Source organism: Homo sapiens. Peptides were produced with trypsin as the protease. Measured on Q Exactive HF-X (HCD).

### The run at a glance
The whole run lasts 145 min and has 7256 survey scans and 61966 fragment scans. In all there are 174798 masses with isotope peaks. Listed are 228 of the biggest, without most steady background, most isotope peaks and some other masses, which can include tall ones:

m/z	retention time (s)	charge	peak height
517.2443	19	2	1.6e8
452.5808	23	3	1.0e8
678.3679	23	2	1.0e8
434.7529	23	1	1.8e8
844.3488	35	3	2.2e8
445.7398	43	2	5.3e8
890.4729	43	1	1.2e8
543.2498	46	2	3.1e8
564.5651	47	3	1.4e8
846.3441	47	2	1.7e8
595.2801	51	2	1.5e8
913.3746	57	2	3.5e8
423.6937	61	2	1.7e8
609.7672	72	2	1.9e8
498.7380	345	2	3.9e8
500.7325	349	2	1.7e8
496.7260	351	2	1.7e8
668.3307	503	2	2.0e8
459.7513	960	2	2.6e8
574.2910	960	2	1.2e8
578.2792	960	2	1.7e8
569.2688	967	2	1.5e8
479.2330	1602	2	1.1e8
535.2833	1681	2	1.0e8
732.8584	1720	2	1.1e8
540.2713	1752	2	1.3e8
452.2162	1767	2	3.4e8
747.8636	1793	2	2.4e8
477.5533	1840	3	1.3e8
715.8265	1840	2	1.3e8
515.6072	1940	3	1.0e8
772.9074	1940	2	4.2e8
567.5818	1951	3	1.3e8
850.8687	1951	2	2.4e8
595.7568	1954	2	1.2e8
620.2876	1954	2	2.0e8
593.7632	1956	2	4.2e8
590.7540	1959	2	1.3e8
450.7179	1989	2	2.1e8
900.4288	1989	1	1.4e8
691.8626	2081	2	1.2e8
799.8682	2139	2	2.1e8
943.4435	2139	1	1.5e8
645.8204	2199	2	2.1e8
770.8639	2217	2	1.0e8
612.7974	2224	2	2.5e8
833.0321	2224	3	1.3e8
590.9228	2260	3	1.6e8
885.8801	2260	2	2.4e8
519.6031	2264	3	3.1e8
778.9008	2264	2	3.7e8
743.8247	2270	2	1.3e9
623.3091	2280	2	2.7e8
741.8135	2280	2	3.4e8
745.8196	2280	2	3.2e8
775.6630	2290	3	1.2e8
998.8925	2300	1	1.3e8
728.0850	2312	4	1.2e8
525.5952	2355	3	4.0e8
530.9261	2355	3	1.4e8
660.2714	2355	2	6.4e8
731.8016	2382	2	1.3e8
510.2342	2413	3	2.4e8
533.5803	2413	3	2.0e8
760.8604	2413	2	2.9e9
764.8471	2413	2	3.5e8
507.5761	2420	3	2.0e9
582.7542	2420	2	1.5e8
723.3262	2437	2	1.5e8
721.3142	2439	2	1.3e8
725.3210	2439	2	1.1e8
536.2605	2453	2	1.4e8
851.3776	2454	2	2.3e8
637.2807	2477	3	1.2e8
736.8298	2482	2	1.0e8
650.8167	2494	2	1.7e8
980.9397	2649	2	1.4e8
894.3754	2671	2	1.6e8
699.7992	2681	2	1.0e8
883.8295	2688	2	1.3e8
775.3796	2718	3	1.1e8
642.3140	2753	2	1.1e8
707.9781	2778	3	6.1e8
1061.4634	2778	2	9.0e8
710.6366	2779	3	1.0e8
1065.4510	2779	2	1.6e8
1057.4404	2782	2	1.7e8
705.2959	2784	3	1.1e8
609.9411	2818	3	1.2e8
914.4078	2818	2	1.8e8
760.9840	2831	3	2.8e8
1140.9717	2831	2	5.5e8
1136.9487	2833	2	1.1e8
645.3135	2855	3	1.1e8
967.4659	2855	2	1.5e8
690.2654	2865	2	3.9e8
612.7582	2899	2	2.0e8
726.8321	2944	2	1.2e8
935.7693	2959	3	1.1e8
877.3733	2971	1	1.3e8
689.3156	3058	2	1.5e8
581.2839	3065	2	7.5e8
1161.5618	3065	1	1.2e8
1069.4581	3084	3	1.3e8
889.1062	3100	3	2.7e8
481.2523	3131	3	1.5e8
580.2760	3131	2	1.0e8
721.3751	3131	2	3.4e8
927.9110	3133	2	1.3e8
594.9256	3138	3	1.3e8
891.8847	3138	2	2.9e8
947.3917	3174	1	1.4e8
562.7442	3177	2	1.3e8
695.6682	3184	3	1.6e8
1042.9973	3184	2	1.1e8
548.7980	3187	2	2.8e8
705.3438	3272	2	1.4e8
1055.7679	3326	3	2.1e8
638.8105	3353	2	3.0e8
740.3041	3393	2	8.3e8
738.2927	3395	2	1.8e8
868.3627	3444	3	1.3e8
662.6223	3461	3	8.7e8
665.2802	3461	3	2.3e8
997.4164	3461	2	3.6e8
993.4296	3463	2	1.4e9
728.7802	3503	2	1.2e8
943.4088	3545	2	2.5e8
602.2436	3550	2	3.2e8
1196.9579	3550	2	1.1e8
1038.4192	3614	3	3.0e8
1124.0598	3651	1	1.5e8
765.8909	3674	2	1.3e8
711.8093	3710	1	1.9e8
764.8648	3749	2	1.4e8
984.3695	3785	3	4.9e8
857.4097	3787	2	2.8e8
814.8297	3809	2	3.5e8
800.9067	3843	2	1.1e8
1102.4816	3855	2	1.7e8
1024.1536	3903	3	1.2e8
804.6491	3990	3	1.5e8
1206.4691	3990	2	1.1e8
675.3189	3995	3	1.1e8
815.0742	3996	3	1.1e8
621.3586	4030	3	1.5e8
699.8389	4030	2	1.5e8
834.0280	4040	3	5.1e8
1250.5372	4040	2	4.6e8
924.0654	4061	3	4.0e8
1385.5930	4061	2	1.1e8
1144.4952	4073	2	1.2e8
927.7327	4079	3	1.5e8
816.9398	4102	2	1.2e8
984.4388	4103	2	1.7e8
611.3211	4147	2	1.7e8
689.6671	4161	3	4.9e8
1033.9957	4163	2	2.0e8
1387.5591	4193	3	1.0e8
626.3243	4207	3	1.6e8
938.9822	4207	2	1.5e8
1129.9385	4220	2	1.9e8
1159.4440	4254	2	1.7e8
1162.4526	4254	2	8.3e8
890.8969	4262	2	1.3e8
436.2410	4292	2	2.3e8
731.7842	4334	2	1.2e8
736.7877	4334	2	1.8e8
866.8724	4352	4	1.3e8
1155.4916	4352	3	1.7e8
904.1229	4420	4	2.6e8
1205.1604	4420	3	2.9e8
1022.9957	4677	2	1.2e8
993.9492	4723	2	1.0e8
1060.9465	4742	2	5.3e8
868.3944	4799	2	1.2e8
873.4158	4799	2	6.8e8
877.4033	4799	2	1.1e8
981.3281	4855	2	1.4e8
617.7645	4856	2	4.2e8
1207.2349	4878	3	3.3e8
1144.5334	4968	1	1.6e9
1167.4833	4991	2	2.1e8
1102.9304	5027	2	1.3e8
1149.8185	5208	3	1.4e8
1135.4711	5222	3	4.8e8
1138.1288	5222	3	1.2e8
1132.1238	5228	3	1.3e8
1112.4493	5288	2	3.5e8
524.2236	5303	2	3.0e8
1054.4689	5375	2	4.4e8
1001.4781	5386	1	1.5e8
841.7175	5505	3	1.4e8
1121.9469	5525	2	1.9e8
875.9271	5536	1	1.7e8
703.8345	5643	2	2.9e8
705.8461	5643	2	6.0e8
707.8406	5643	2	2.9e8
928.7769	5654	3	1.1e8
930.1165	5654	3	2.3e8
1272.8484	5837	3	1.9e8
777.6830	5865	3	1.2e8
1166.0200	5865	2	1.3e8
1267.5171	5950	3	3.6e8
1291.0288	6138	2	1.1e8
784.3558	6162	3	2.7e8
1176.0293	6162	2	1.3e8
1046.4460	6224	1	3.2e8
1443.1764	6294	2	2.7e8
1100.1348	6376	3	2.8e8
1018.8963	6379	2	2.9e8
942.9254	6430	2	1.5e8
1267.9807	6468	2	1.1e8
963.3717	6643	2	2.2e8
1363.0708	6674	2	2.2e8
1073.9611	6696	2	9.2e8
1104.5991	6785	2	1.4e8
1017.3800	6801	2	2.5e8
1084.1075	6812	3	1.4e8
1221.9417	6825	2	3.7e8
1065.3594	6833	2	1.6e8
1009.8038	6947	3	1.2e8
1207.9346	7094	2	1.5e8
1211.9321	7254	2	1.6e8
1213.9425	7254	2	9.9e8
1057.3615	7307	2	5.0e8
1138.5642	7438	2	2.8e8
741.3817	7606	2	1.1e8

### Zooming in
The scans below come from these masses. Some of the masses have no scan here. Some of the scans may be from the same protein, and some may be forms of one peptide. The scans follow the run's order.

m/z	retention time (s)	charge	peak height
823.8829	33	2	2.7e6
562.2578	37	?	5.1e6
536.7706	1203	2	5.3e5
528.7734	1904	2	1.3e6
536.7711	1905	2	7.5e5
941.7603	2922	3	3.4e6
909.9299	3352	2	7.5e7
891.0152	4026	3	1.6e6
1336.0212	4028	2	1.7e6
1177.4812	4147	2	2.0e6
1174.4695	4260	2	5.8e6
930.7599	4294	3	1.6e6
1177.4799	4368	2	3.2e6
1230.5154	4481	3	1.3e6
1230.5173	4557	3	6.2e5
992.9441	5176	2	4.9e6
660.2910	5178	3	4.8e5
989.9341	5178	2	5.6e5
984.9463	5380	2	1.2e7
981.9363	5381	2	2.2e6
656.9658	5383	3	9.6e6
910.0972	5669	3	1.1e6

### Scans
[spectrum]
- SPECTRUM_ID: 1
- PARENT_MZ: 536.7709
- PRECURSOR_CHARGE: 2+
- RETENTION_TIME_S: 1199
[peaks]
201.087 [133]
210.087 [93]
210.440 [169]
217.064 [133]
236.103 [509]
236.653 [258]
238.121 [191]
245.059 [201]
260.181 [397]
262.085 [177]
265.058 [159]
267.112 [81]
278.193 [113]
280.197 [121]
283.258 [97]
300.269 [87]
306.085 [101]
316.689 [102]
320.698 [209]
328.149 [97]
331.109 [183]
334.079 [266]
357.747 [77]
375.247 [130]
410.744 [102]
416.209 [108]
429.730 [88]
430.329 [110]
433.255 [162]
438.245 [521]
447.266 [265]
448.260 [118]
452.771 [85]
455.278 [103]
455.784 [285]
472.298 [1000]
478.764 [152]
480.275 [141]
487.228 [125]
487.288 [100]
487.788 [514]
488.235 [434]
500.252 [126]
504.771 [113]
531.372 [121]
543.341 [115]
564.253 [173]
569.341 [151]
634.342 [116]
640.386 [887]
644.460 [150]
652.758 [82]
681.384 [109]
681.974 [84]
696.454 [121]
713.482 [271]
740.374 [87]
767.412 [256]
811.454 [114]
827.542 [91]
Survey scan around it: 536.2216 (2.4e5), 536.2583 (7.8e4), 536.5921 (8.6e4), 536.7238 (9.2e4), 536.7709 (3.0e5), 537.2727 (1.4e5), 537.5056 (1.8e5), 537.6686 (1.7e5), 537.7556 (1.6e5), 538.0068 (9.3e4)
Fragment assignments: 487.788 -> precursor-H3PO4 2+ | 713.482 -> y6-H3PO4 | 245.059 -> b2-NH3 | 331.109 -> b3-H3PO4 | 262.085 -> b2 | 644.460 -> y5 | 531.372 -> y4 | 811.454 -> y6 | 504.771 -> precursor-CH4SO 2+ | 430.329 -> y3 | 283.258 -> y2
Shortlist:
* M(ox)NS(ph)LTFK(+4)K(+4) (prob. 99%)

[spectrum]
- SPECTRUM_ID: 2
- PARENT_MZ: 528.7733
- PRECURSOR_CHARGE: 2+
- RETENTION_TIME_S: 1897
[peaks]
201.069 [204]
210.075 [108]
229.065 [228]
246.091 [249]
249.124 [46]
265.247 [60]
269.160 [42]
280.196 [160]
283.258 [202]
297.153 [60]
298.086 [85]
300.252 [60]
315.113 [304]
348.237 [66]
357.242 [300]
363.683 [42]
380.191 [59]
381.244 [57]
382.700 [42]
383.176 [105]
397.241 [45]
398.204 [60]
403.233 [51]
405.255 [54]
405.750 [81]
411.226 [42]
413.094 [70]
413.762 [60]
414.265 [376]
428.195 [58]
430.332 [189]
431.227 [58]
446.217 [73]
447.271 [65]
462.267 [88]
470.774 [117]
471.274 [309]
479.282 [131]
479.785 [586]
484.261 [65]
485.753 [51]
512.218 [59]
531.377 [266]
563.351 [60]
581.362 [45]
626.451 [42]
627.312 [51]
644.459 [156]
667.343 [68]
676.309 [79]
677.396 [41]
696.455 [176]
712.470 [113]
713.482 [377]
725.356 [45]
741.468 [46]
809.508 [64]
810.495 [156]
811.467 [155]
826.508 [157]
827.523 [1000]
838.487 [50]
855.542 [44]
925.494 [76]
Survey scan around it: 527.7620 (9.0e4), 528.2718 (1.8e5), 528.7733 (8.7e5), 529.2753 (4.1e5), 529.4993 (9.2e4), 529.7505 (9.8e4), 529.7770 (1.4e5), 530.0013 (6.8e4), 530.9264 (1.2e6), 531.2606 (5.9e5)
Relative to scan 1, this peptide measures about 16.00 Da lighter. Recurring here: that scan's y2, y3, y4, y5 and y6. Shifted by that mass: scan 1's b2 to 246.091.
Fragment assignments: 827.523 -> y7-H3PO4 | 479.785 -> precursor-H3PO4 2+ | 713.482 -> y6-H3PO4 | 414.265 -> y7-H3PO4 2+ | 315.113 -> b3-H3PO4 | 357.242 -> y6-H3PO4 2+ | 531.377 -> y4 | 246.091 -> b2 | 229.065 -> b2-NH3 | 283.258 -> y2 | 430.332 -> y3 | 280.196 -> internal FK(+4) | 644.459 -> y5 | 811.467 -> y6 | 676.309 -> b6-H3PO4 | 925.494 -> y7 | 413.094 -> b3 | 265.247 -> y2-H2O | 428.195 -> b4-H3PO4 | 381.244 -> internal TFK(+4) | 249.124 -> internal TF | 626.451 -> y5-H2O
Shortlist:
* MNS(ph)LTFK(+4)K(+4) (prob. 99%)

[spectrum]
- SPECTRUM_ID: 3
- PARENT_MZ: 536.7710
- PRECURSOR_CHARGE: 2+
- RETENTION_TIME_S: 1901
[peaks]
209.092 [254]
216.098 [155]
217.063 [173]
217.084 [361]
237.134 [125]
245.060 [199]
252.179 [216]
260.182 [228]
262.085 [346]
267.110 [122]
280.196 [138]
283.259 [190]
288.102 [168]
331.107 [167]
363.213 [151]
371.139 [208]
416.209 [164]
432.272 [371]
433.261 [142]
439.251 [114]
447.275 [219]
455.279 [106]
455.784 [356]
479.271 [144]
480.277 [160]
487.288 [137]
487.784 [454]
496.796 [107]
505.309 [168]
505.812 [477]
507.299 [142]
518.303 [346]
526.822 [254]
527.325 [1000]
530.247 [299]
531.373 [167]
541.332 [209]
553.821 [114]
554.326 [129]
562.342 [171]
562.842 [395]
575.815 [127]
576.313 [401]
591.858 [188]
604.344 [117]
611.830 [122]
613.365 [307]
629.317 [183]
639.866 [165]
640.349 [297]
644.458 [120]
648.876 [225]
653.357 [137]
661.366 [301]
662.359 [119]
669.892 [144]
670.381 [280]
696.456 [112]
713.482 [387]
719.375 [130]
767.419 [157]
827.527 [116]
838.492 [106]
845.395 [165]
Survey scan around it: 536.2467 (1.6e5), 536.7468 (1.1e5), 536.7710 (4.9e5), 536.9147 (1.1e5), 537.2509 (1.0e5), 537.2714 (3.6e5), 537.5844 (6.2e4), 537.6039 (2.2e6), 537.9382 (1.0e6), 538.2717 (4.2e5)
The same precursor as scan 1, but 12 min later. The peaks in common include that scan's b2, y2, y4 and y5.
Fragment assignments: 487.784 -> precursor-H3PO4 2+ | 713.482 -> y6-H3PO4 | 262.085 -> b2 | 245.060 -> b2-NH3 | 283.259 -> y2 | 331.107 -> b3-H3PO4 | 531.373 -> y4 | 644.458 -> y5 | 827.527 -> y7-H3PO4
Shortlist:
* M(ox)NS(ph)LTFK(+4)K(+4) (prob. 99%)

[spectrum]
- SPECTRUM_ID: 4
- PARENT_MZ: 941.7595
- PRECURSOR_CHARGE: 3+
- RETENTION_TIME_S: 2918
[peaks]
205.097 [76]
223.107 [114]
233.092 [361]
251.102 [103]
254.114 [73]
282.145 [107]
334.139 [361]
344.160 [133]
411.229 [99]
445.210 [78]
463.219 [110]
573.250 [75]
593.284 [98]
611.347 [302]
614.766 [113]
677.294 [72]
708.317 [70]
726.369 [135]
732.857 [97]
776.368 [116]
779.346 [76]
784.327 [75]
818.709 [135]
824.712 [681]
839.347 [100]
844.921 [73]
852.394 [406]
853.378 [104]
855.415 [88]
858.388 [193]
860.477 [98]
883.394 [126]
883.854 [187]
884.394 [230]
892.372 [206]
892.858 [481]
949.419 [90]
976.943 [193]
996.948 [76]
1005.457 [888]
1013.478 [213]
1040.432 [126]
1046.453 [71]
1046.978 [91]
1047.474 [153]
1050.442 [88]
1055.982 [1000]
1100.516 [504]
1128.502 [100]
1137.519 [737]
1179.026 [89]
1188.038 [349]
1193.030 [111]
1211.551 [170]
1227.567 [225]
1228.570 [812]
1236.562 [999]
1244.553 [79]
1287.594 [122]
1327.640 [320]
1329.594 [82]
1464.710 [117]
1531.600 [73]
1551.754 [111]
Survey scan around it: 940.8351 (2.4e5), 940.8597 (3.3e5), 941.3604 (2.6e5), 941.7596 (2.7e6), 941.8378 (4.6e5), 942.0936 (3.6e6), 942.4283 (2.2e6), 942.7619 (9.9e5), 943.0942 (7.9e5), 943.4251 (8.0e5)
Fragment assignments: 1055.982 -> y20 2+ | 1236.562 -> y23 2+ | 1005.457 -> y19 2+ | 1228.570 -> y11 | 1137.519 -> y21 2+ | 824.712 -> y23 3+ | 1100.516 -> y10 | 334.139 -> b3-H2O | 233.092 -> b2-H2O | 1188.038 -> y22 2+ | 1327.640 -> y12 | 611.347 -> y5 | 884.394 -> y16 2+ | 1227.567 -> y23-H2O 2+ | 1013.478 -> y9 | 976.943 -> y18 2+ | 858.388 -> y24 3+ | 1211.551 -> y11-NH3 | 1047.474 -> y20-NH3 2+ | 726.369 -> y6 | 1040.432 -> b20-H2O 2+ | 1464.710 -> y13 | 776.368 -> y14 2+ | 223.107 -> a2 | 1551.754 -> y14 | 463.219 -> y8-NH3 2+ | 853.378 -> b8-H2O | 251.102 -> b2 | 1128.502 -> y21-H2O 2+ | 411.229 -> y3 | 732.857 -> y13 2+ | 1046.978 -> y20-H2O 2+ | 1179.026 -> y22-H2O 2+ | 855.415 -> y7 | 996.948 -> y19-NH3 2+
Shortlist:
* YSTPTYTGGQSESHVQSASEDTVTER(+6) (prob. 99%)

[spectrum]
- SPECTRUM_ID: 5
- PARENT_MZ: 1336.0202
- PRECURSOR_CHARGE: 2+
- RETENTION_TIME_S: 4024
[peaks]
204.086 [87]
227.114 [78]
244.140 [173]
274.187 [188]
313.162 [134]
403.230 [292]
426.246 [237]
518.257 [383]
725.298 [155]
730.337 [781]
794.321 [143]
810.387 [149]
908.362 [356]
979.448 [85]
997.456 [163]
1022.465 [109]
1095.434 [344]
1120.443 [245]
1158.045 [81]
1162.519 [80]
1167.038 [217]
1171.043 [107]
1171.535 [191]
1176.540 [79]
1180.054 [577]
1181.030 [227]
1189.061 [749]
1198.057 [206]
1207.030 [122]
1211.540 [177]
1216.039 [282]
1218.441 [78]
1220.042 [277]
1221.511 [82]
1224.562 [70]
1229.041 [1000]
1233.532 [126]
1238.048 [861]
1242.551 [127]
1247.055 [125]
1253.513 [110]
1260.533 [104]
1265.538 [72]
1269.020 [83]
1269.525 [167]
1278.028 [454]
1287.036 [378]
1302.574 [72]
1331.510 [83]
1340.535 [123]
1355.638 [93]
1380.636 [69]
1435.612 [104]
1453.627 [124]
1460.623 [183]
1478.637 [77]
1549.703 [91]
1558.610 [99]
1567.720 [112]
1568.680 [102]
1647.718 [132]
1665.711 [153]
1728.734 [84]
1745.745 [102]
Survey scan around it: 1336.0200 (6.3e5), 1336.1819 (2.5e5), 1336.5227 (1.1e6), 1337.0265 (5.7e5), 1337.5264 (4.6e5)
Fragment assignments: 730.337 -> y6 | 518.257 -> y4 | 1287.036 -> precursor-H3PO4 2+ | 908.362 -> b8-H3PO4 | 1095.434 -> y9 | 403.230 -> y3 | 1120.443 -> b10-H3PO4 | 426.246 -> b4-H3PO4 | 274.187 -> y2 | 244.140 -> b2 | 997.456 -> y9-H3PO4 | 725.298 -> b6 | 1665.711 -> y15 | 794.321 -> b7-H3PO4 | 313.162 -> b3-H3PO4 | 1242.551 -> y12-H3PO4 | 1233.532 -> b11-H3PO4 | 1453.627 -> y13 | 1340.535 -> y12 | 1567.720 -> y15-H3PO4 | 1253.513 -> y11 | 1435.612 -> y13-H2O | 1355.638 -> y13-H3PO4 | 1331.510 -> b11 | 227.114 -> b2-NH3 | 1478.637 -> b14-H3PO4
Shortlist:
* SRS(ph)LSNS(ph)NPDISGTPTS(ph)PDDEVR (prob. 85%)
* SRS(ph)LS(ph)NSNPDISGTPTS(ph)PDDEVR (prob. 10%)
These differ only in where the modification sits.

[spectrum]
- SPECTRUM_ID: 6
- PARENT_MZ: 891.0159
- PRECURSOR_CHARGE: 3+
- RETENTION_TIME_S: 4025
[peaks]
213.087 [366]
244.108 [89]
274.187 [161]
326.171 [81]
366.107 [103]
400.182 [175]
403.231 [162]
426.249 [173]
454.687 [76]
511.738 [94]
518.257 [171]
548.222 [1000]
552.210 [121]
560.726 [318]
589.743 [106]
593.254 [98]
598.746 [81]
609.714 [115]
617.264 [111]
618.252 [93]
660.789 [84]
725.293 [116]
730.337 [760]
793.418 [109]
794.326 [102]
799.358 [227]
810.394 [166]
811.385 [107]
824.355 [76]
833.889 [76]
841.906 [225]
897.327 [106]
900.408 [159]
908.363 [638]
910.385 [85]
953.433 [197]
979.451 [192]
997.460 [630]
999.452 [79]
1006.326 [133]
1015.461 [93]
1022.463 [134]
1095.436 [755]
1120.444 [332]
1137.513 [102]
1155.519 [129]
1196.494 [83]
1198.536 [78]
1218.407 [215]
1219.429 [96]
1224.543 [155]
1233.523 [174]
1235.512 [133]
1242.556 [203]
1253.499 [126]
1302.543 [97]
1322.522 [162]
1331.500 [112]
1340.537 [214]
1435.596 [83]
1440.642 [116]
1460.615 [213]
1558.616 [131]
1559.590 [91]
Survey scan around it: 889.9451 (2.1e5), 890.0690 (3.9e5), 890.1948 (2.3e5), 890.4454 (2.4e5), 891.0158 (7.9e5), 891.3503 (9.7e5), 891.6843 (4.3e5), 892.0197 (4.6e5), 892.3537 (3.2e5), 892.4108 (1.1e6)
Fragment assignments: 548.222 -> y9 2+ | 730.337 -> y6 | 1095.436 -> y9 | 908.363 -> b8-H3PO4 | 997.460 -> y9-H3PO4 | 213.087 -> internal PD | 1120.444 -> b10-H3PO4 | 560.726 -> b10-H3PO4 2+ | 799.358 -> y7-H3PO4 | 1218.407 -> b10 | 1340.537 -> y12 | 1242.556 -> y12-H3PO4 | 400.182 -> y7-H3PO4 2+ | 1233.523 -> b11-H3PO4 | 426.249 -> b4-H3PO4 | 518.257 -> y4 | 403.231 -> y3 | 1322.522 -> y12-H2O | 274.187 -> y2 | 900.408 -> y8-H3PO4 | 1155.519 -> y11-H3PO4 | 1253.499 -> y11 | 725.293 -> b6 | 609.714 -> b10 2+ | 1331.500 -> b11 | 617.264 -> b11-H3PO4 2+ | 897.327 -> y7 | 589.743 -> y10-H2O 2+ | 366.107 -> internal PTS(ph) | 794.326 -> b7-H3PO4 | 618.252 -> y11-H2O 2+ | 1559.590 -> b14-NH3 | 660.789 -> b12-H3PO4 2+ | 1435.596 -> y13-H2O | 1196.494 -> y10 | 326.171 -> internal PDI | 598.746 -> y10 2+ | 454.687 -> b8-H3PO4 2+ | 824.355 -> y15-H2O 2+
Shortlist:
* SRS(ph)LSNS(ph)NPDISGTPTS(ph)PDDEVR (prob. 45%)
* S(ph)RSLSNS(ph)NPDISGTPTS(ph)PDDEVR (prob. 20%)
* SRS(ph)LS(ph)NSNPDISGTPTS(ph)PDDEVR (prob. 10%)
* SRSLS(ph)NS(ph)NPDISGTPTS(ph)PDDEVR (prob. 10%)
These differ only in where the modification sits.

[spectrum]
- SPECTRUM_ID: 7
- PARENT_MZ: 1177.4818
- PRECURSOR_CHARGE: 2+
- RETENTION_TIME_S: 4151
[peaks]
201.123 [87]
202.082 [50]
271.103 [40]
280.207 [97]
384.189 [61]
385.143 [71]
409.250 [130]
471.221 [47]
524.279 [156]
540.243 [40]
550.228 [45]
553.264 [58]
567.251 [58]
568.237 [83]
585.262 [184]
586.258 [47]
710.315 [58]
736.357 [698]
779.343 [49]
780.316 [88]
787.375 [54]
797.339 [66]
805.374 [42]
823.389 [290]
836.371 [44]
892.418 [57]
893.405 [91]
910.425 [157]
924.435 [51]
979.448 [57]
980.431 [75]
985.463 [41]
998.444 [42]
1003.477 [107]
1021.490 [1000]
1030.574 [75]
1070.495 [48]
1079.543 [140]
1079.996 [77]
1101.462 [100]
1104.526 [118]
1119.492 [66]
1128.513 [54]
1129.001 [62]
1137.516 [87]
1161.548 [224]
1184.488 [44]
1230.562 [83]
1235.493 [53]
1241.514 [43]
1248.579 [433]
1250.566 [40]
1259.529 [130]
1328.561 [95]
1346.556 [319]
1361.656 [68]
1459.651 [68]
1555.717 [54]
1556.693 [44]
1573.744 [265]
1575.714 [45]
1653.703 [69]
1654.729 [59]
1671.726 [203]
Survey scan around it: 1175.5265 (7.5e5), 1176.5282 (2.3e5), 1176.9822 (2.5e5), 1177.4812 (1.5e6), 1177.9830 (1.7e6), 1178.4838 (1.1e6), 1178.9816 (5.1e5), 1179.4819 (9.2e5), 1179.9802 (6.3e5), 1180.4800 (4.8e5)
Fragment assignments: 1021.490 -> y9 | 736.357 -> y6 | 1248.579 -> y12-H3PO4 | 1346.556 -> y12 | 823.389 -> y7 | 1573.744 -> y15-H3PO4 | 1161.548 -> y11-H3PO4 | 1671.726 -> y15 | 585.262 -> b6-H3PO4 | 910.425 -> b9-H3PO4 | 524.279 -> y4 | 1259.529 -> y11 | 409.250 -> y3 | 1104.526 -> y10-H3PO4 | 1003.477 -> y9-H2O | 280.207 -> y2 | 1328.561 -> y12-H2O | 201.123 -> b2 | 1653.703 -> y15-H2O | 1361.656 -> y13-H3PO4 | 1459.651 -> y13 | 797.339 -> b8-H3PO4 | 384.189 -> b4-H3PO4 | 787.375 -> y15-H3PO4 2+ | 1235.493 -> b12-H3PO4 | 924.435 -> y8 | 202.082 -> internal NS | 471.221 -> b5-H3PO4 | 1184.488 -> y10-H2O | 836.371 -> y15 2+ | 1241.514 -> y11-H2O | 805.374 -> y7-H2O
Shortlist:
* SLS(ph)NSNPDISGT(ph)PTSPDDEVR(+6) (prob. 55%)
* SLSNS(ph)NPDISGT(ph)PTSPDDEVR(+6) (prob. 40%)
These differ only in where the modification sits.

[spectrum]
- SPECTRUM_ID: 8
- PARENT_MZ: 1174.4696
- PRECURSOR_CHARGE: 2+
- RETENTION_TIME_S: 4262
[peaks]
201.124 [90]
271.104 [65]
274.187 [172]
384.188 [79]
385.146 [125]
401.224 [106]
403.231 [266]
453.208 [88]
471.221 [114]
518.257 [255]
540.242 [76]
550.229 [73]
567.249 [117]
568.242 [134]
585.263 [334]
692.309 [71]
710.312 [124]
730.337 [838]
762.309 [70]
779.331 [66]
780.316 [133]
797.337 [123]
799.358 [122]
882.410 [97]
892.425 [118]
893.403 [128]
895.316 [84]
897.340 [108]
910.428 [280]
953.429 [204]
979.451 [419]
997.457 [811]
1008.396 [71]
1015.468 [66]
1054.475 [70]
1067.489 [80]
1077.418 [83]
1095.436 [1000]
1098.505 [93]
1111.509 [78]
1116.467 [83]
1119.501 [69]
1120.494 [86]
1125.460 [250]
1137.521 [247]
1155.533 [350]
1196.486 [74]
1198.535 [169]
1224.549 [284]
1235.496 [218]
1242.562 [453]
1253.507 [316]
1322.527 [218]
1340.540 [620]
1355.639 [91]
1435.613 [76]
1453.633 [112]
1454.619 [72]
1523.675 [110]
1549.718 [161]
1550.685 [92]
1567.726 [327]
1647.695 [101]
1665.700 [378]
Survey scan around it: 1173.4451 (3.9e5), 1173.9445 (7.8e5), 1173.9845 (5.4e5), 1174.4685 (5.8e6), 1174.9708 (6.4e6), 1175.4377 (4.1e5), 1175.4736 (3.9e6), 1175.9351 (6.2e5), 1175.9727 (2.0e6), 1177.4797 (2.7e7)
Fragment assignments: 1095.436 -> b10 | 730.337 -> y6 | 997.457 -> b10-H3PO4 | 1340.540 -> y12 | 1242.562 -> y12-H3PO4 | 1665.700 -> y15 | 1155.533 -> b12-H3PO4 | 585.263 -> b6-H3PO4 | 1567.726 -> y15-H3PO4 | 1253.507 -> b12 | 910.428 -> b9-H3PO4 | 403.231 -> y3 | 518.257 -> y4 | 1235.496 -> b12-H2O | 1322.527 -> y12-H2O | 274.187 -> y2 | 797.337 -> b8-H3PO4 | 799.358 -> y7-H3PO4 | 471.221 -> b5-H3PO4 | 1453.633 -> y13 | 897.340 -> y7 | 1647.695 -> y15-H2O | 1098.505 -> y10-H3PO4 | 1355.639 -> y13-H3PO4 | 201.124 -> b2 | 895.316 -> b8 | 1077.418 -> b10-H2O | 384.188 -> b4-H2O | 1435.613 -> y13-H2O | 1196.486 -> y10 | 1008.396 -> b9 | 1054.475 -> b11-H3PO4
Shortlist:
* SLSNS(ph)NPDISGTPTS(ph)PDDEVR (prob. 45%)
* SLS(ph)NSNPDISGTPTS(ph)PDDEVR (prob. 45%)
* S(ph)LSNSNPDISGTPTS(ph)PDDEVR (prob. 5%)
These differ only in where the modification sits.

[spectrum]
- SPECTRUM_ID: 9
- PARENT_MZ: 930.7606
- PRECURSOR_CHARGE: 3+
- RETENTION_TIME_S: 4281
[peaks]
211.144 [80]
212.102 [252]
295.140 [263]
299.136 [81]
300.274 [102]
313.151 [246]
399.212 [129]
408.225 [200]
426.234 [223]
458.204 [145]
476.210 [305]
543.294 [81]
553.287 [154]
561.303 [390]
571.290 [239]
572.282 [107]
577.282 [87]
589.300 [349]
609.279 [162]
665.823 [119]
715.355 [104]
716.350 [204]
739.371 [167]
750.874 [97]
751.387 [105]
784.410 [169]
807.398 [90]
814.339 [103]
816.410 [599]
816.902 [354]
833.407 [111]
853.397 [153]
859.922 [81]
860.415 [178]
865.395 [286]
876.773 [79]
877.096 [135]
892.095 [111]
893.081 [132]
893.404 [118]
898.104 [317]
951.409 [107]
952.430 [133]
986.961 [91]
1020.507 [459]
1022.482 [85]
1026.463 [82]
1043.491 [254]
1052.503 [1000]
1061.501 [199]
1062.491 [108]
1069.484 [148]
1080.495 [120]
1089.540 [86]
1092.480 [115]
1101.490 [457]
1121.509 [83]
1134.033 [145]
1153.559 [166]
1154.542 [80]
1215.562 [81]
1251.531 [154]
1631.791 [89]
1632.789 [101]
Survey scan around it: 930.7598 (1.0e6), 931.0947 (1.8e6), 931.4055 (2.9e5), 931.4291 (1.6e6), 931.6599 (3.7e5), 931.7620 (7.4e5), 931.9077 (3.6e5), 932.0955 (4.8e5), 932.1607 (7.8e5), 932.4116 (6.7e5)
Fragment assignments: 1052.503 -> y22-H3PO4 2+ | 816.410 -> y17-H3PO4 2+ | 1101.490 -> y22 2+ | 561.303 -> a5 | 589.300 -> b5 | 898.104 -> precursor-H3PO4 3+ | 865.395 -> y17 2+ | 295.140 -> internal PNT-H2O | 1043.491 -> b10-H2O | 212.102 -> internal PN | 313.151 -> internal PNT | 571.290 -> b5-H2O | 426.234 -> b4 | 716.350 -> y6-H3PO4 | 408.225 -> b4-H2O | 1061.501 -> b10 | 739.371 -> y15-H3PO4 2+ | 1153.559 -> y11-H3PO4 | 553.287 -> y5-H3PO4 | 1251.531 -> y11 | 1134.033 -> y23-H3PO4 2+ | 952.430 -> y19 2+ | 399.212 -> y3 | 1092.480 -> y22-H2O 2+ | 814.339 -> y6 | 1632.789 -> y17-H3PO4 isotope | 1631.791 -> y17-H3PO4 | 577.282 -> y11-H3PO4 2+ | 299.136 -> internal PNS | 1215.562 -> b12 | 859.922 -> y18-H3PO4 2+ | 211.144 -> b2
Shortlist:
* LPNTYPNSSSPGPGGLGGSVHYAT(ph)M(ox)AR(+6) (prob. 90%)

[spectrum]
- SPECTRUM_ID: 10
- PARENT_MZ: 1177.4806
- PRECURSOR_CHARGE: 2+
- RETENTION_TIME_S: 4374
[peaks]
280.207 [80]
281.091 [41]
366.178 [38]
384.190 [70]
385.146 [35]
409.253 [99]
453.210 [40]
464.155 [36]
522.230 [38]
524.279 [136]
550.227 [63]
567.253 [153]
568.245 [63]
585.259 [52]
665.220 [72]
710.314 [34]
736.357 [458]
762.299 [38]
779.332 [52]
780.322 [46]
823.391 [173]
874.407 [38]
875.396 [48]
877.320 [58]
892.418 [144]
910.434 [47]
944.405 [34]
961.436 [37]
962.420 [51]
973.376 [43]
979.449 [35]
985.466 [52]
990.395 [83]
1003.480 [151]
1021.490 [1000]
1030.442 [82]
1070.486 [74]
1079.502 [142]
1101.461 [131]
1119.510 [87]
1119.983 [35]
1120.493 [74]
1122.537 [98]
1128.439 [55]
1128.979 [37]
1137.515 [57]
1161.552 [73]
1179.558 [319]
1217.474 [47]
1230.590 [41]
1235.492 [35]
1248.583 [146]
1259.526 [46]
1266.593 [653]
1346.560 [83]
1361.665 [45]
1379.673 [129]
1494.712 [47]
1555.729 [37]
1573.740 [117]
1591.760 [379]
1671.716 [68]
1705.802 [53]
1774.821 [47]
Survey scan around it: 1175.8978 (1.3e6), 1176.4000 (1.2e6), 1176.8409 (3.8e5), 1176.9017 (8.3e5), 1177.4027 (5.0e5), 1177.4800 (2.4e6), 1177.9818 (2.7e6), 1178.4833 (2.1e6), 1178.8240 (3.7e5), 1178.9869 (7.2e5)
Fragment assignments: 1021.490 -> y9 | 1266.593 -> y12 | 736.357 -> y6 | 1591.760 -> y15 | 1179.558 -> y11 | 823.391 -> y7 | 1003.480 -> y9-H2O | 1248.583 -> y12-H2O | 524.279 -> y4 | 1379.673 -> y13 | 1573.740 -> y15-H2O | 409.253 -> y3 | 1122.537 -> y10 | 990.395 -> b9-H3PO4 | 280.207 -> y2 | 1161.552 -> y11-H2O | 384.190 -> b4-H3PO4 | 877.320 -> b8-H3PO4 | 1705.802 -> y16 | 1494.712 -> y14 | 1774.821 -> y17-H3PO4 | 1361.665 -> y13-H2O | 281.091 -> b2 | 464.155 -> b4-H2O | 1235.492 -> b12-H3PO4
Shortlist:
* S(ph)LSNS(ph)NPDISGTPTSPDDEVR(+6) (prob. 85%)
* SLS(ph)NS(ph)NPDISGTPTSPDDEVR(+6) (prob. 5%)
These differ only in where the modification sits.

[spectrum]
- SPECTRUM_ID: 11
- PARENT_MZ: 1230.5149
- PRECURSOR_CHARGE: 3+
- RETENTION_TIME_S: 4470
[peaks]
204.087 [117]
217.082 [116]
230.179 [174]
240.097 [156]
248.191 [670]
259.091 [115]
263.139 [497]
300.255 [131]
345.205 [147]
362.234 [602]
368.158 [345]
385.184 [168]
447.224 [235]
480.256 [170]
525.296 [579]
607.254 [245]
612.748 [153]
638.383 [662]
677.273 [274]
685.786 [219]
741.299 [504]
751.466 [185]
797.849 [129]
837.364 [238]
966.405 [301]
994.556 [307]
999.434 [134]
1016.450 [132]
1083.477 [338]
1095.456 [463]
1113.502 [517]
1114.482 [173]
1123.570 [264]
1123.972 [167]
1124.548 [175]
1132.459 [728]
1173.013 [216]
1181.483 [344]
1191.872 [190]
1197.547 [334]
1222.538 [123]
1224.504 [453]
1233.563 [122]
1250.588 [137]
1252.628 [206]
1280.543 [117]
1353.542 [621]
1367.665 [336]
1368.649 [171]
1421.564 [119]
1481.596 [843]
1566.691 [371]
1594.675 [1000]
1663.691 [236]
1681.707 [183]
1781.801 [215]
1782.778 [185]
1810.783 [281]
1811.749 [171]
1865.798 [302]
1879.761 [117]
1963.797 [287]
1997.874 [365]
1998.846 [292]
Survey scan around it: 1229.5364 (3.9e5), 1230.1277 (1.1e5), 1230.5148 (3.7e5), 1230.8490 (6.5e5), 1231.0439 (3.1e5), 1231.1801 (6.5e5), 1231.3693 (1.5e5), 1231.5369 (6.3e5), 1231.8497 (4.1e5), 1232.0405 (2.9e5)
Fragment assignments: 1594.675 -> b13 | 1481.596 -> b12 | 248.191 -> y2 | 638.383 -> y5 | 1353.542 -> b11 | 362.234 -> y3 | 525.296 -> y4 | 741.299 -> b12 2+ | 1095.456 -> b9 | 1224.504 -> b10 | 1566.691 -> a13 | 1997.874 -> y17-H3PO4 | 1367.665 -> y11 | 994.556 -> y8 | 966.405 -> b8 | 1810.783 -> b15 | 677.273 -> b11 2+ | 837.364 -> b7 | 1663.691 -> y13 | 1781.801 -> y15-H3PO4 | 1252.628 -> y10 | 751.466 -> y6 | 1681.707 -> b14 | 230.179 -> y2-H2O | 612.748 -> b10 2+ | 345.205 -> y3-NH3 | 999.434 -> y17-H3PO4 2+ | 797.849 -> b13 2+ | 1879.761 -> y15 | 217.082 -> internal SE | 259.091 -> internal EE
Shortlist:
* TGEER(+6)EEEEEEQISESES(ph)EDEENEIIYNPK(+4) (prob. 65%)
* TGEER(+6)EEEEEEQISES(ph)ESEDEENEIIYNPK(+4) (prob. 30%)
These differ only in where the modification sits.

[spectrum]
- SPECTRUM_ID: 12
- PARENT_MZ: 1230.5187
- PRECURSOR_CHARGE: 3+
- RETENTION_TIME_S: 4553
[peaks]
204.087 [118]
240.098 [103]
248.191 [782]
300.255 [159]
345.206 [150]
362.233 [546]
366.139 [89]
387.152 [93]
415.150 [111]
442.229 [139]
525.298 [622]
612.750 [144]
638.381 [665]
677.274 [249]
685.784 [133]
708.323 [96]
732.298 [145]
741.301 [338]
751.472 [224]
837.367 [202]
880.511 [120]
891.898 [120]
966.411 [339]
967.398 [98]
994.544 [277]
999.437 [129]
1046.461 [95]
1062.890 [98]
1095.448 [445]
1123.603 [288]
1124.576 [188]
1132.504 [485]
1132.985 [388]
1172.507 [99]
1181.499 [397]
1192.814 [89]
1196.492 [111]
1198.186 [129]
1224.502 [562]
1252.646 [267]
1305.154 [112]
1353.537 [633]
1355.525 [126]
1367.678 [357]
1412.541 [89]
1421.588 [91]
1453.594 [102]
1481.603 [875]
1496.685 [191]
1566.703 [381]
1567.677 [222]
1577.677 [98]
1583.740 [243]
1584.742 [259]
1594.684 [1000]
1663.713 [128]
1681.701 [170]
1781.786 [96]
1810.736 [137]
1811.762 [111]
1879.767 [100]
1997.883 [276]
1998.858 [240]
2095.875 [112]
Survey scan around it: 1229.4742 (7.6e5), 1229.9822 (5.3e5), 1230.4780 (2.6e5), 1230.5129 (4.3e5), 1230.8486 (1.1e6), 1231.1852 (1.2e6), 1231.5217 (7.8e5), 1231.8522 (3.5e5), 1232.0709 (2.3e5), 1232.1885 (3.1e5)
Fragment assignments: 1594.684 -> b13 | 1481.603 -> b12 | 248.191 -> y2 | 638.381 -> y5 | 1353.537 -> b11 | 525.298 -> y4 | 1224.502 -> b10 | 362.233 -> y3 | 1095.448 -> b9 | 1566.703 -> y13-NH3 | 1367.678 -> y11 | 966.411 -> b8 | 741.301 -> b12 2+ | 1123.603 -> y9 | 994.544 -> y8 | 1997.883 -> y17-H3PO4 | 1252.646 -> y10 | 1584.742 -> y13 isotope | 677.274 -> b11 2+ | 1583.740 -> y13 | 751.472 -> y6 | 837.367 -> b7 | 1496.685 -> y12 | 1681.701 -> b14 | 345.206 -> y3-NH3 | 732.298 -> b12-H2O 2+ | 612.750 -> b10 2+ | 1810.736 -> b15 | 999.437 -> y17-H3PO4 2+ | 1663.713 -> b14-H2O | 880.511 -> y7 | 2095.875 -> y17 | 1453.594 -> a12 | 1879.767 -> y15 | 1577.677 -> b13-NH3 | 1781.786 -> y15-H3PO4 | 708.323 -> b6 | 387.152 -> internal EEQ
Shortlist:
* TGEER(+6)EEEEEEQISES(ph)ESEDEENEIIYNPK(+4) (prob. 85%)
* TGEER(+6)EEEEEEQISESES(ph)EDEENEIIYNPK(+4) (prob. 10%)
These differ only in where the modification sits.

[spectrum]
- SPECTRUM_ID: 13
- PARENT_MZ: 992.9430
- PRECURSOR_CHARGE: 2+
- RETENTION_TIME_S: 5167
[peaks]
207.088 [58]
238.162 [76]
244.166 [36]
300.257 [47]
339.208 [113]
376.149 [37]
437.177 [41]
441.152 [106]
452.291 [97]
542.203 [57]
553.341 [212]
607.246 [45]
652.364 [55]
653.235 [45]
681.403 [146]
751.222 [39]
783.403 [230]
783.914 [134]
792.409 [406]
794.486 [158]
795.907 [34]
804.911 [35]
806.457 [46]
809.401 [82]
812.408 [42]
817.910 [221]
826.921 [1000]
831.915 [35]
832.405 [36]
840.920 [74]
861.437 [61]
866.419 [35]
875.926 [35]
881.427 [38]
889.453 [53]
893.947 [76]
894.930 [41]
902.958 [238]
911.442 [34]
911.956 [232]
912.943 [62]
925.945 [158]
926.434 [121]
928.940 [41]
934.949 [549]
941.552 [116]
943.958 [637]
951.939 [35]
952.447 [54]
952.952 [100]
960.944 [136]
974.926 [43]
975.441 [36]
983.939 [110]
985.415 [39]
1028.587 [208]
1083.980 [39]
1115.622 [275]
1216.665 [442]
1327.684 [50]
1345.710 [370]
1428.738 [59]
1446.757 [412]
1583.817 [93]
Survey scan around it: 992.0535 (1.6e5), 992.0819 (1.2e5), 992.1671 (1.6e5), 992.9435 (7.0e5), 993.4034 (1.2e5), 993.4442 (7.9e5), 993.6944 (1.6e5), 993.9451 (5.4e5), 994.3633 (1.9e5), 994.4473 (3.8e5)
Fragment assignments: 826.921 -> y15-H3PO4 2+ | 943.958 -> precursor-H3PO4 2+ | 1216.665 -> y11 | 1446.757 -> y13 | 792.409 -> y14 2+ | 1345.710 -> y12 | 1115.622 -> y10 | 783.403 -> y14-H2O 2+ | 553.341 -> y5 | 1028.587 -> y9 | 794.486 -> y7 | 681.403 -> y6 | 960.944 -> precursor-CH4SO 2+ | 941.552 -> y8 | 339.208 -> y3 | 983.939 -> precursor-H2O 2+ | 441.152 -> b4-H3PO4 | 452.291 -> y4 | 1583.817 -> y14 | 238.162 -> y2 | 1428.738 -> y13-H2O | 542.203 -> b5-H3PO4 | 1327.684 -> y12-H2O | 751.222 -> b6-H2O
Shortlist:
* M(ox)SS(ph)HTETSSFLQTLTGR(+6) (prob. 70%)
* M(ox)S(ph)SHTETSSFLQTLTGR(+6) (prob. 30%)
These differ only in where the modification sits.

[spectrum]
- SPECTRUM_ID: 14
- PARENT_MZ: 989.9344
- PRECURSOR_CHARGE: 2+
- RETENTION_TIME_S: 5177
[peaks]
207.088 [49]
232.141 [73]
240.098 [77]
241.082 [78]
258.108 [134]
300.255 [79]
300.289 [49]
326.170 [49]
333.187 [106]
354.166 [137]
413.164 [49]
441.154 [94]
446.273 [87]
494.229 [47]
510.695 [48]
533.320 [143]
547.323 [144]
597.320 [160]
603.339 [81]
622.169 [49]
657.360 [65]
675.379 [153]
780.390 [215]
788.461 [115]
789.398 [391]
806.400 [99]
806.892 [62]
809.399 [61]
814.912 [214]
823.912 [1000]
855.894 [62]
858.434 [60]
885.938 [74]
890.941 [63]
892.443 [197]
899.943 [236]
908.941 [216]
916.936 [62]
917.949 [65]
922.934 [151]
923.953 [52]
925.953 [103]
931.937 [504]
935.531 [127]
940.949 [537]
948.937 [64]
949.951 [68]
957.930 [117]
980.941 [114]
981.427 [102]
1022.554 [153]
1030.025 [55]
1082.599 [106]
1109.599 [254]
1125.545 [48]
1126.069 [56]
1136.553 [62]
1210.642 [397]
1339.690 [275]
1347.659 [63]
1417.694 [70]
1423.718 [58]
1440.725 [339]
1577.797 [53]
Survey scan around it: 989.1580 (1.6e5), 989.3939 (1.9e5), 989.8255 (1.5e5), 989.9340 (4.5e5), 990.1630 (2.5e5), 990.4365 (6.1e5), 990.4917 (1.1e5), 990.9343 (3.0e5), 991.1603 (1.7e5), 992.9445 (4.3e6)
Fragment assignments: 823.912 -> y15-H3PO4 2+ | 940.949 -> precursor-H3PO4 2+ | 1210.642 -> y11 | 789.398 -> y14 2+ | 1440.725 -> y13 | 1339.690 -> y12 | 1109.599 -> y10 | 780.390 -> y14-H2O 2+ | 597.320 -> y11-NH3 2+ | 675.379 -> y6 | 1022.554 -> y9 | 547.323 -> y5 | 935.531 -> y8 | 957.930 -> precursor-CH4SO 2+ | 788.461 -> y7 | 980.941 -> precursor-H2O 2+ | 333.187 -> y3 | 981.427 -> precursor-NH3 2+ | 441.154 -> b4-H3PO4 | 446.273 -> y4 | 232.141 -> y2 | 657.360 -> y6-H2O | 1423.718 -> y13-NH3 | 1577.797 -> y14 | 622.169 -> b5-H2O
Shortlist:
* M(ox)SS(ph)HTETSSFLQTLTGR (prob. 65%)
* M(ox)S(ph)SHTETSSFLQTLTGR (prob. 35%)
These differ only in where the modification sits.

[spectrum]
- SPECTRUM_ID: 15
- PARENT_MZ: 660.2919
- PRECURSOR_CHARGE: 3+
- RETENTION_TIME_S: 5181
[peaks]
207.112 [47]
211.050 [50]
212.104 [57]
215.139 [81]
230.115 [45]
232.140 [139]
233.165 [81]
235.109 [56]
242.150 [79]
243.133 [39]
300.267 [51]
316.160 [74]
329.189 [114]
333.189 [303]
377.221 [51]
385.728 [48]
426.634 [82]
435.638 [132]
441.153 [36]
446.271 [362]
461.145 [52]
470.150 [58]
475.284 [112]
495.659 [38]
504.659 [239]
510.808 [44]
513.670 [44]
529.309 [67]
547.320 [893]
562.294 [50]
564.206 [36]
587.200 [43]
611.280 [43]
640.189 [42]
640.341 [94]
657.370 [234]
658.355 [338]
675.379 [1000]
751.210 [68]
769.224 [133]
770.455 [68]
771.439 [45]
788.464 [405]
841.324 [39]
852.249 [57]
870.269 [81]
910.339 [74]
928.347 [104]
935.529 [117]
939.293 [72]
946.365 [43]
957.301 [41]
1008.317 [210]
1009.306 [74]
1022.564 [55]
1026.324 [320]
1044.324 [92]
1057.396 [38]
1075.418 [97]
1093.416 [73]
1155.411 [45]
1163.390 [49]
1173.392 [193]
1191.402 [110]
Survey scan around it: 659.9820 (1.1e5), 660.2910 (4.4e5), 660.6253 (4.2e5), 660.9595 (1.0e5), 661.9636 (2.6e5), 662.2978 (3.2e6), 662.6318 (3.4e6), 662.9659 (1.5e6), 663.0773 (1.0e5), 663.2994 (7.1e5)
Fragment assignments: 675.379 -> y6 | 547.320 -> y5 | 788.464 -> y7 | 446.271 -> y4 | 658.355 -> y6-NH3 | 1026.324 -> b9-H2O | 333.189 -> y3 | 657.370 -> y6-H2O | 1173.392 -> b10-H2O | 232.140 -> y2 | 769.224 -> b6 | 435.638 -> b7 2+ | 935.529 -> y8 | 329.189 -> y6-H2O 2+ | 1191.402 -> b10 | 1044.324 -> b9 | 426.634 -> b7-H2O 2+ | 870.269 -> b7 | 215.139 -> internal TL | 242.150 -> internal LQ | 316.160 -> y3-NH3 | 1093.416 -> b10-H3PO4 | 939.293 -> b8-H2O | 770.455 -> y7-H2O | 751.210 -> b6-H2O | 529.309 -> y5-H2O | 470.150 -> b8-H2O 2+ | 852.249 -> b7-H2O | 212.104 -> internal QT-H2O | 235.109 -> internal SF | 1022.564 -> y9 | 385.728 -> y7-H2O 2+ | 207.112 -> internal SF-CO | 230.115 -> internal QT | 771.439 -> y7-NH3 | 513.670 -> b9-H2O 2+ | 587.200 -> b10-H2O 2+ | 946.365 -> b9-H3PO4 | 611.280 -> y16 3+ | 957.301 -> b8 | 441.153 -> b4-H3PO4
Shortlist:
* M(ox)SS(ph)HTETSSFLQTLTGR (prob. 45%)
* M(ox)S(ph)SHTETSSFLQTLTGR (prob. 45%)
* M(ox)SSHT(ph)ETSSFLQTLTGR (prob. 5%)
These differ only in where the modification sits.

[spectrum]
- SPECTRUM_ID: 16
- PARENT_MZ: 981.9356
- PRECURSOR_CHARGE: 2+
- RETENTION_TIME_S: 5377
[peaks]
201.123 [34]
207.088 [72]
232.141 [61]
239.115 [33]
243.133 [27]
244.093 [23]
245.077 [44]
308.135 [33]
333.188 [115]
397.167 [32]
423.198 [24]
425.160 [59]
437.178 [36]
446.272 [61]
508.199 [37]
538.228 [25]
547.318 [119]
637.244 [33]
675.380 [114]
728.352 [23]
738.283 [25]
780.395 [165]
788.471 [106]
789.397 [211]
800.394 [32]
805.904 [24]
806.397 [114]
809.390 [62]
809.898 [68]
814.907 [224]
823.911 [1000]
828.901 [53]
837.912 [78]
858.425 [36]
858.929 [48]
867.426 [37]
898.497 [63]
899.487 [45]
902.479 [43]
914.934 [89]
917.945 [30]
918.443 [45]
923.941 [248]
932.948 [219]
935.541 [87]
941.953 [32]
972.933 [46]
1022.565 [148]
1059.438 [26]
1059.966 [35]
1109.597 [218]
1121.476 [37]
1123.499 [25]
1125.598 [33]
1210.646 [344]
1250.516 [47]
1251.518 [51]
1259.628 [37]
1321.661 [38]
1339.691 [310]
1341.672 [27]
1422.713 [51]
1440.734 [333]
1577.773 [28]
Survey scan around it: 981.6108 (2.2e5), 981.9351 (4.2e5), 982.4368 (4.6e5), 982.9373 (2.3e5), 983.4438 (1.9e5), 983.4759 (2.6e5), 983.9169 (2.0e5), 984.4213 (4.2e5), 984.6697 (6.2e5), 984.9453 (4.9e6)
Fragment assignments: 823.911 -> y15-H3PO4 2+ | 1210.646 -> y11 | 1440.734 -> y13 | 1339.691 -> y12 | 932.948 -> precursor-H3PO4 2+ | 1109.597 -> y10 | 789.397 -> y14 2+ | 780.395 -> y14-H2O 2+ | 1022.565 -> y9 | 547.318 -> y5 | 333.188 -> y3 | 675.380 -> y6 | 788.471 -> y7 | 446.272 -> y4 | 232.141 -> y2 | 425.160 -> b4-H3PO4 | 1422.713 -> y13-H2O | 972.933 -> precursor-H2O 2+ | 867.426 -> y16-H3PO4 2+ | 239.115 -> internal HT
Shortlist:
* MSS(ph)HTETSSFLQTLTGR (prob. 65%)
* MS(ph)SHTETSSFLQTLTGR (prob. 35%)
These differ only in where the modification sits.

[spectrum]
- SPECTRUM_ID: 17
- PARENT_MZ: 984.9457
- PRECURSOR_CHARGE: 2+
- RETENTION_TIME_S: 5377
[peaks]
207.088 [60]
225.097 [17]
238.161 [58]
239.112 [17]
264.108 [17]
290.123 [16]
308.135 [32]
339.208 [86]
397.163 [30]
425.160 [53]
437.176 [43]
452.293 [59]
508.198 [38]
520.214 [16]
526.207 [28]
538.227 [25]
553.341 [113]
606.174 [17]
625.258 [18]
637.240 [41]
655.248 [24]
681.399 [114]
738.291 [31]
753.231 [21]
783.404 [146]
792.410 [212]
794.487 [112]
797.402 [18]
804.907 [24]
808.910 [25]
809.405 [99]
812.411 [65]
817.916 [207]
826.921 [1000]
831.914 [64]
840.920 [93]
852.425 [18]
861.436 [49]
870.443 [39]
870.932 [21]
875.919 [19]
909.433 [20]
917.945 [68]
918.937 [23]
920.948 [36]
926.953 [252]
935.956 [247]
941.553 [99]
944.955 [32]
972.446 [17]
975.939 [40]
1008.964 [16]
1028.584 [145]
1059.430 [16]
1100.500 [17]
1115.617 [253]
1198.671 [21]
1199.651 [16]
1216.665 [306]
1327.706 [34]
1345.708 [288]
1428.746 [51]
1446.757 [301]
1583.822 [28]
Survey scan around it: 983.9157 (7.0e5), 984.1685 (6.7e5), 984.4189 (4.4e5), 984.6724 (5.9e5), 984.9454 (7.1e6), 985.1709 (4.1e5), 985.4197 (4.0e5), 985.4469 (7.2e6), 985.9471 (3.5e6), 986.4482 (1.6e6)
Fragment assignments: 826.921 -> y15-H3PO4 2+ | 1216.665 -> y11 | 1446.757 -> y13 | 1345.708 -> y12 | 1115.617 -> y10 | 935.956 -> precursor-H3PO4 2+ | 792.410 -> y14 2+ | 783.404 -> y14-H2O 2+ | 1028.584 -> y9 | 681.399 -> y6 | 553.341 -> y5 | 794.487 -> y7 | 941.553 -> y8 | 339.208 -> y3 | 452.293 -> y4 | 238.161 -> y2 | 425.160 -> b4-H3PO4 | 1428.746 -> y13-H2O | 975.939 -> precursor-H2O 2+ | 870.443 -> y16-H3PO4 2+ | 1327.706 -> y12-H2O | 1583.822 -> y14 | 526.207 -> b5-H3PO4 | 655.248 -> b6-H3PO4 | 753.231 -> b6 | 875.919 -> y15 2+ | 239.112 -> internal HT | 606.174 -> b5-H2O
Shortlist:
* MSS(ph)HTETSSFLQTLTGR(+6) (prob. 80%)
* MS(ph)SHTETSSFLQTLTGR(+6) (prob. 15%)
These differ only in where the modification sits.

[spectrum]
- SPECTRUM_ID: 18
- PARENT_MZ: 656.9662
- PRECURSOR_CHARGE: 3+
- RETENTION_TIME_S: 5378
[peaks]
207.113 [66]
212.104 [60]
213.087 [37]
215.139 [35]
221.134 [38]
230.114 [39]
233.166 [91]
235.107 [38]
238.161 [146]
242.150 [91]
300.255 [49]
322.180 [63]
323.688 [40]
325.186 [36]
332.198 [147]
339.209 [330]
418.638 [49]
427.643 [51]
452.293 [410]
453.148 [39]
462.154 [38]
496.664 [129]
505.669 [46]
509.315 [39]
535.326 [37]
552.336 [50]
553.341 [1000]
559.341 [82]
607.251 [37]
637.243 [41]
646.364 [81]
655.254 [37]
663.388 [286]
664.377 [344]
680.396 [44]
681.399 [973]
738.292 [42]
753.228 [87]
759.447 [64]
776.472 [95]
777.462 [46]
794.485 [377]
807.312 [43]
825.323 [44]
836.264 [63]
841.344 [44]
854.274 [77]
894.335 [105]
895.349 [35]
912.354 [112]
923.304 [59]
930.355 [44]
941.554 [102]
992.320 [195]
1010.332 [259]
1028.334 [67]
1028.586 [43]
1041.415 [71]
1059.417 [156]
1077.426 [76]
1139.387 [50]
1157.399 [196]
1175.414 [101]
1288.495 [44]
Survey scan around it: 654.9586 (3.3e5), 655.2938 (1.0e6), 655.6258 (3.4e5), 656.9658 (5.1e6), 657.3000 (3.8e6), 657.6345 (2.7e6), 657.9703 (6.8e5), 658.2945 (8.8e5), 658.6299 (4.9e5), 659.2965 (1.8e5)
Fragment assignments: 553.341 -> y5 | 681.399 -> y6 | 452.293 -> y4 | 794.485 -> y7 | 664.377 -> y6-NH3 | 339.209 -> y3 | 663.388 -> y6-H2O | 1010.332 -> b9-H2O | 1157.399 -> b10-H2O | 332.198 -> y6-H2O 2+ | 238.161 -> y2 | 941.554 -> y8 | 1175.414 -> b10 | 776.472 -> y7-H2O | 242.150 -> internal LQ | 753.228 -> b6 | 854.274 -> b7 | 1077.426 -> b10-H3PO4 | 1028.334 -> b9 | 207.113 -> internal SF-CO | 322.180 -> y3-NH3 | 836.264 -> b7-H2O | 212.104 -> internal QT-H2O | 923.304 -> b8-H2O | 427.643 -> b7 2+ | 418.638 -> b7-H2O 2+ | 777.462 -> y7-NH3 | 505.669 -> b9-H2O 2+ | 1288.495 -> b11 | 930.355 -> b9-H3PO4 | 1028.586 -> y9 | 230.114 -> internal QT | 462.154 -> b8-H2O 2+ | 221.134 -> y2-NH3 | 235.107 -> internal SF | 213.087 -> b4-H3PO4 2+ | 535.326 -> y5-H2O | 655.254 -> b6-H3PO4 | 215.139 -> internal TL
Shortlist:
* MSS(ph)HTETSSFLQTLTGR(+6) (prob. 40%)
* MS(ph)SHTETSSFLQTLTGR(+6) (prob. 40%)
* MSSHT(ph)ETSSFLQTLTGR(+6) (prob. 20%)
These differ only in where the modification sits.

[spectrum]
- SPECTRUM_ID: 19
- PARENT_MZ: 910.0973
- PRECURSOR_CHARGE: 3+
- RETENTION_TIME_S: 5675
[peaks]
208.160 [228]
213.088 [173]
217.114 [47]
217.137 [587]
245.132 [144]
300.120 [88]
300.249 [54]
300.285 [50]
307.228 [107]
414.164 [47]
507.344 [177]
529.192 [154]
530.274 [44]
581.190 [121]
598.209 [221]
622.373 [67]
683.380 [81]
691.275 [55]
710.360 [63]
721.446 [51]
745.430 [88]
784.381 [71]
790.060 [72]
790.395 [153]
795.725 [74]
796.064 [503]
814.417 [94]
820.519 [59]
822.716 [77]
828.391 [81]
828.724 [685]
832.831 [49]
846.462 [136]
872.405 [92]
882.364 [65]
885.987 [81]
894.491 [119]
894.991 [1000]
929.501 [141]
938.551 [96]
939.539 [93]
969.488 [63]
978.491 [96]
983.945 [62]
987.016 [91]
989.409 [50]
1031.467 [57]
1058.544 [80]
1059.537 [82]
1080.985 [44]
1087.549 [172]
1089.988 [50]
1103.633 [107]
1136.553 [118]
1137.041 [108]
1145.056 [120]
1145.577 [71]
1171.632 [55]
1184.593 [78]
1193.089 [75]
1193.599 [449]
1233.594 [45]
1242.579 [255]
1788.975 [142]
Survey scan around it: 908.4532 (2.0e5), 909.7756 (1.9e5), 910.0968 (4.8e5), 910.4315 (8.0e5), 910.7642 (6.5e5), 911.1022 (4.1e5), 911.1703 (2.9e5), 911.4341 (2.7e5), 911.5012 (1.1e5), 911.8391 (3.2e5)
Fragment assignments: 894.991 -> y17 2+ | 828.724 -> y23 3+ | 217.137 -> a2 | 1193.599 -> y23-H3PO4 2+ | 1242.579 -> y23 2+ | 208.160 -> y2 | 507.344 -> y5 | 213.088 -> internal PD | 1087.549 -> y21-H3PO4 2+ | 529.192 -> internal PDSND | 245.132 -> b2 | 1788.975 -> y17 | 929.501 -> y18-H3PO4 2+ | 846.462 -> y16 2+ | 1103.633 -> y11 | 307.228 -> y3 | 978.491 -> y18 2+ | 872.405 -> y24 3+ | 987.016 -> y19-H3PO4 2+ | 300.120 -> internal PDS | 885.987 -> y17-H2O 2+ | 622.373 -> y6 | 969.488 -> y18-H2O 2+ | 721.446 -> y7 | 414.164 -> internal PDSN
Shortlist:
* IMPDSNDS(ph)PPAER(+6)EPGEVVDSLVGK(+4) (prob. 99%)

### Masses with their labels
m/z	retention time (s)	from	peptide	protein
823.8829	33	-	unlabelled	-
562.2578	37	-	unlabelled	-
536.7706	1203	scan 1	M(ox)NS(ph)LTFK(+4)K(+4)	DOCK7
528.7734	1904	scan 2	MNS(ph)LTFK(+4)K(+4)	DOCK7
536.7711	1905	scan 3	M(ox)NS(ph)LTFK(+4)K(+4)	DOCK7
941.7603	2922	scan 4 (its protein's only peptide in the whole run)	YSTPTYTGGQSESHVQSASEDTVTER(+6)	TRMT1L (rests on one peptide)
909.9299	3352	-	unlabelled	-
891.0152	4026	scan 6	SRS(ph)LSNS(ph)NPDISGTPTS(ph)PDDEVR (site uncertain)	DOCK7
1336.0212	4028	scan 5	SRS(ph)LSNS(ph)NPDISGTPTS(ph)PDDEVR (site uncertain)	DOCK7
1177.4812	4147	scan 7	SLS(ph)NSNPDISGT(ph)PTSPDDEVR(+6) (site uncertain)	DOCK7
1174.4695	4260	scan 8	SLSNS(ph)NPDISGTPTS(ph)PDDEVR (site uncertain)	DOCK7
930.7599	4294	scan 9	LPNTYPNSSSPGPGGLGGSVHYAT(ph)M(ox)AR(+6)	DOCK7
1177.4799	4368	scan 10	S(ph)LSNS(ph)NPDISGTPTSPDDEVR(+6) (site uncertain)	DOCK7
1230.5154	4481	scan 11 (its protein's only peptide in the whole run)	TGEER(+6)EEEEEEQISESES(ph)EDEENEIIYNPK(+4) (site uncertain)	SF3A3 (rests on one peptide)
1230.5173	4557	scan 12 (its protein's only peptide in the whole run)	TGEER(+6)EEEEEEQISES(ph)ESEDEENEIIYNPK(+4) (site uncertain)	SF3A3 (rests on one peptide)
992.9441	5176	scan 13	M(ox)SS(ph)HTETSSFLQTLTGR(+6) (site uncertain)	DOCK7
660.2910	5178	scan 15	M(ox)SS(ph)HTETSSFLQTLTGR (site uncertain)	DOCK7
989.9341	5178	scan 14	M(ox)SS(ph)HTETSSFLQTLTGR (site uncertain)	DOCK7
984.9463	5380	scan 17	MSS(ph)HTETSSFLQTLTGR(+6) (site uncertain)	DOCK7
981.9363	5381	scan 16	MSS(ph)HTETSSFLQTLTGR (site uncertain)	DOCK7
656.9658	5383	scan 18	MSS(ph)HTETSSFLQTLTGR(+6) (site uncertain)	DOCK7
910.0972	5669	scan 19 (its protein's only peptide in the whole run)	IMPDSNDS(ph)PPAER(+6)EPGEVVDSLVGK(+4)	SPIN1 (rests on one peptide)

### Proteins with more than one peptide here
- Scans 1, 2, 3, 5, 6, 7, 8, 9, 10, 13, 14, 15, 16, 17 and 18: 5 peptides of Dedicator of cytokinesis protein 7 (DOCK7, Q96N67). These scans cover residues 855-881, 894-916, 962-978 and 1381-1388 of its 2140 residues.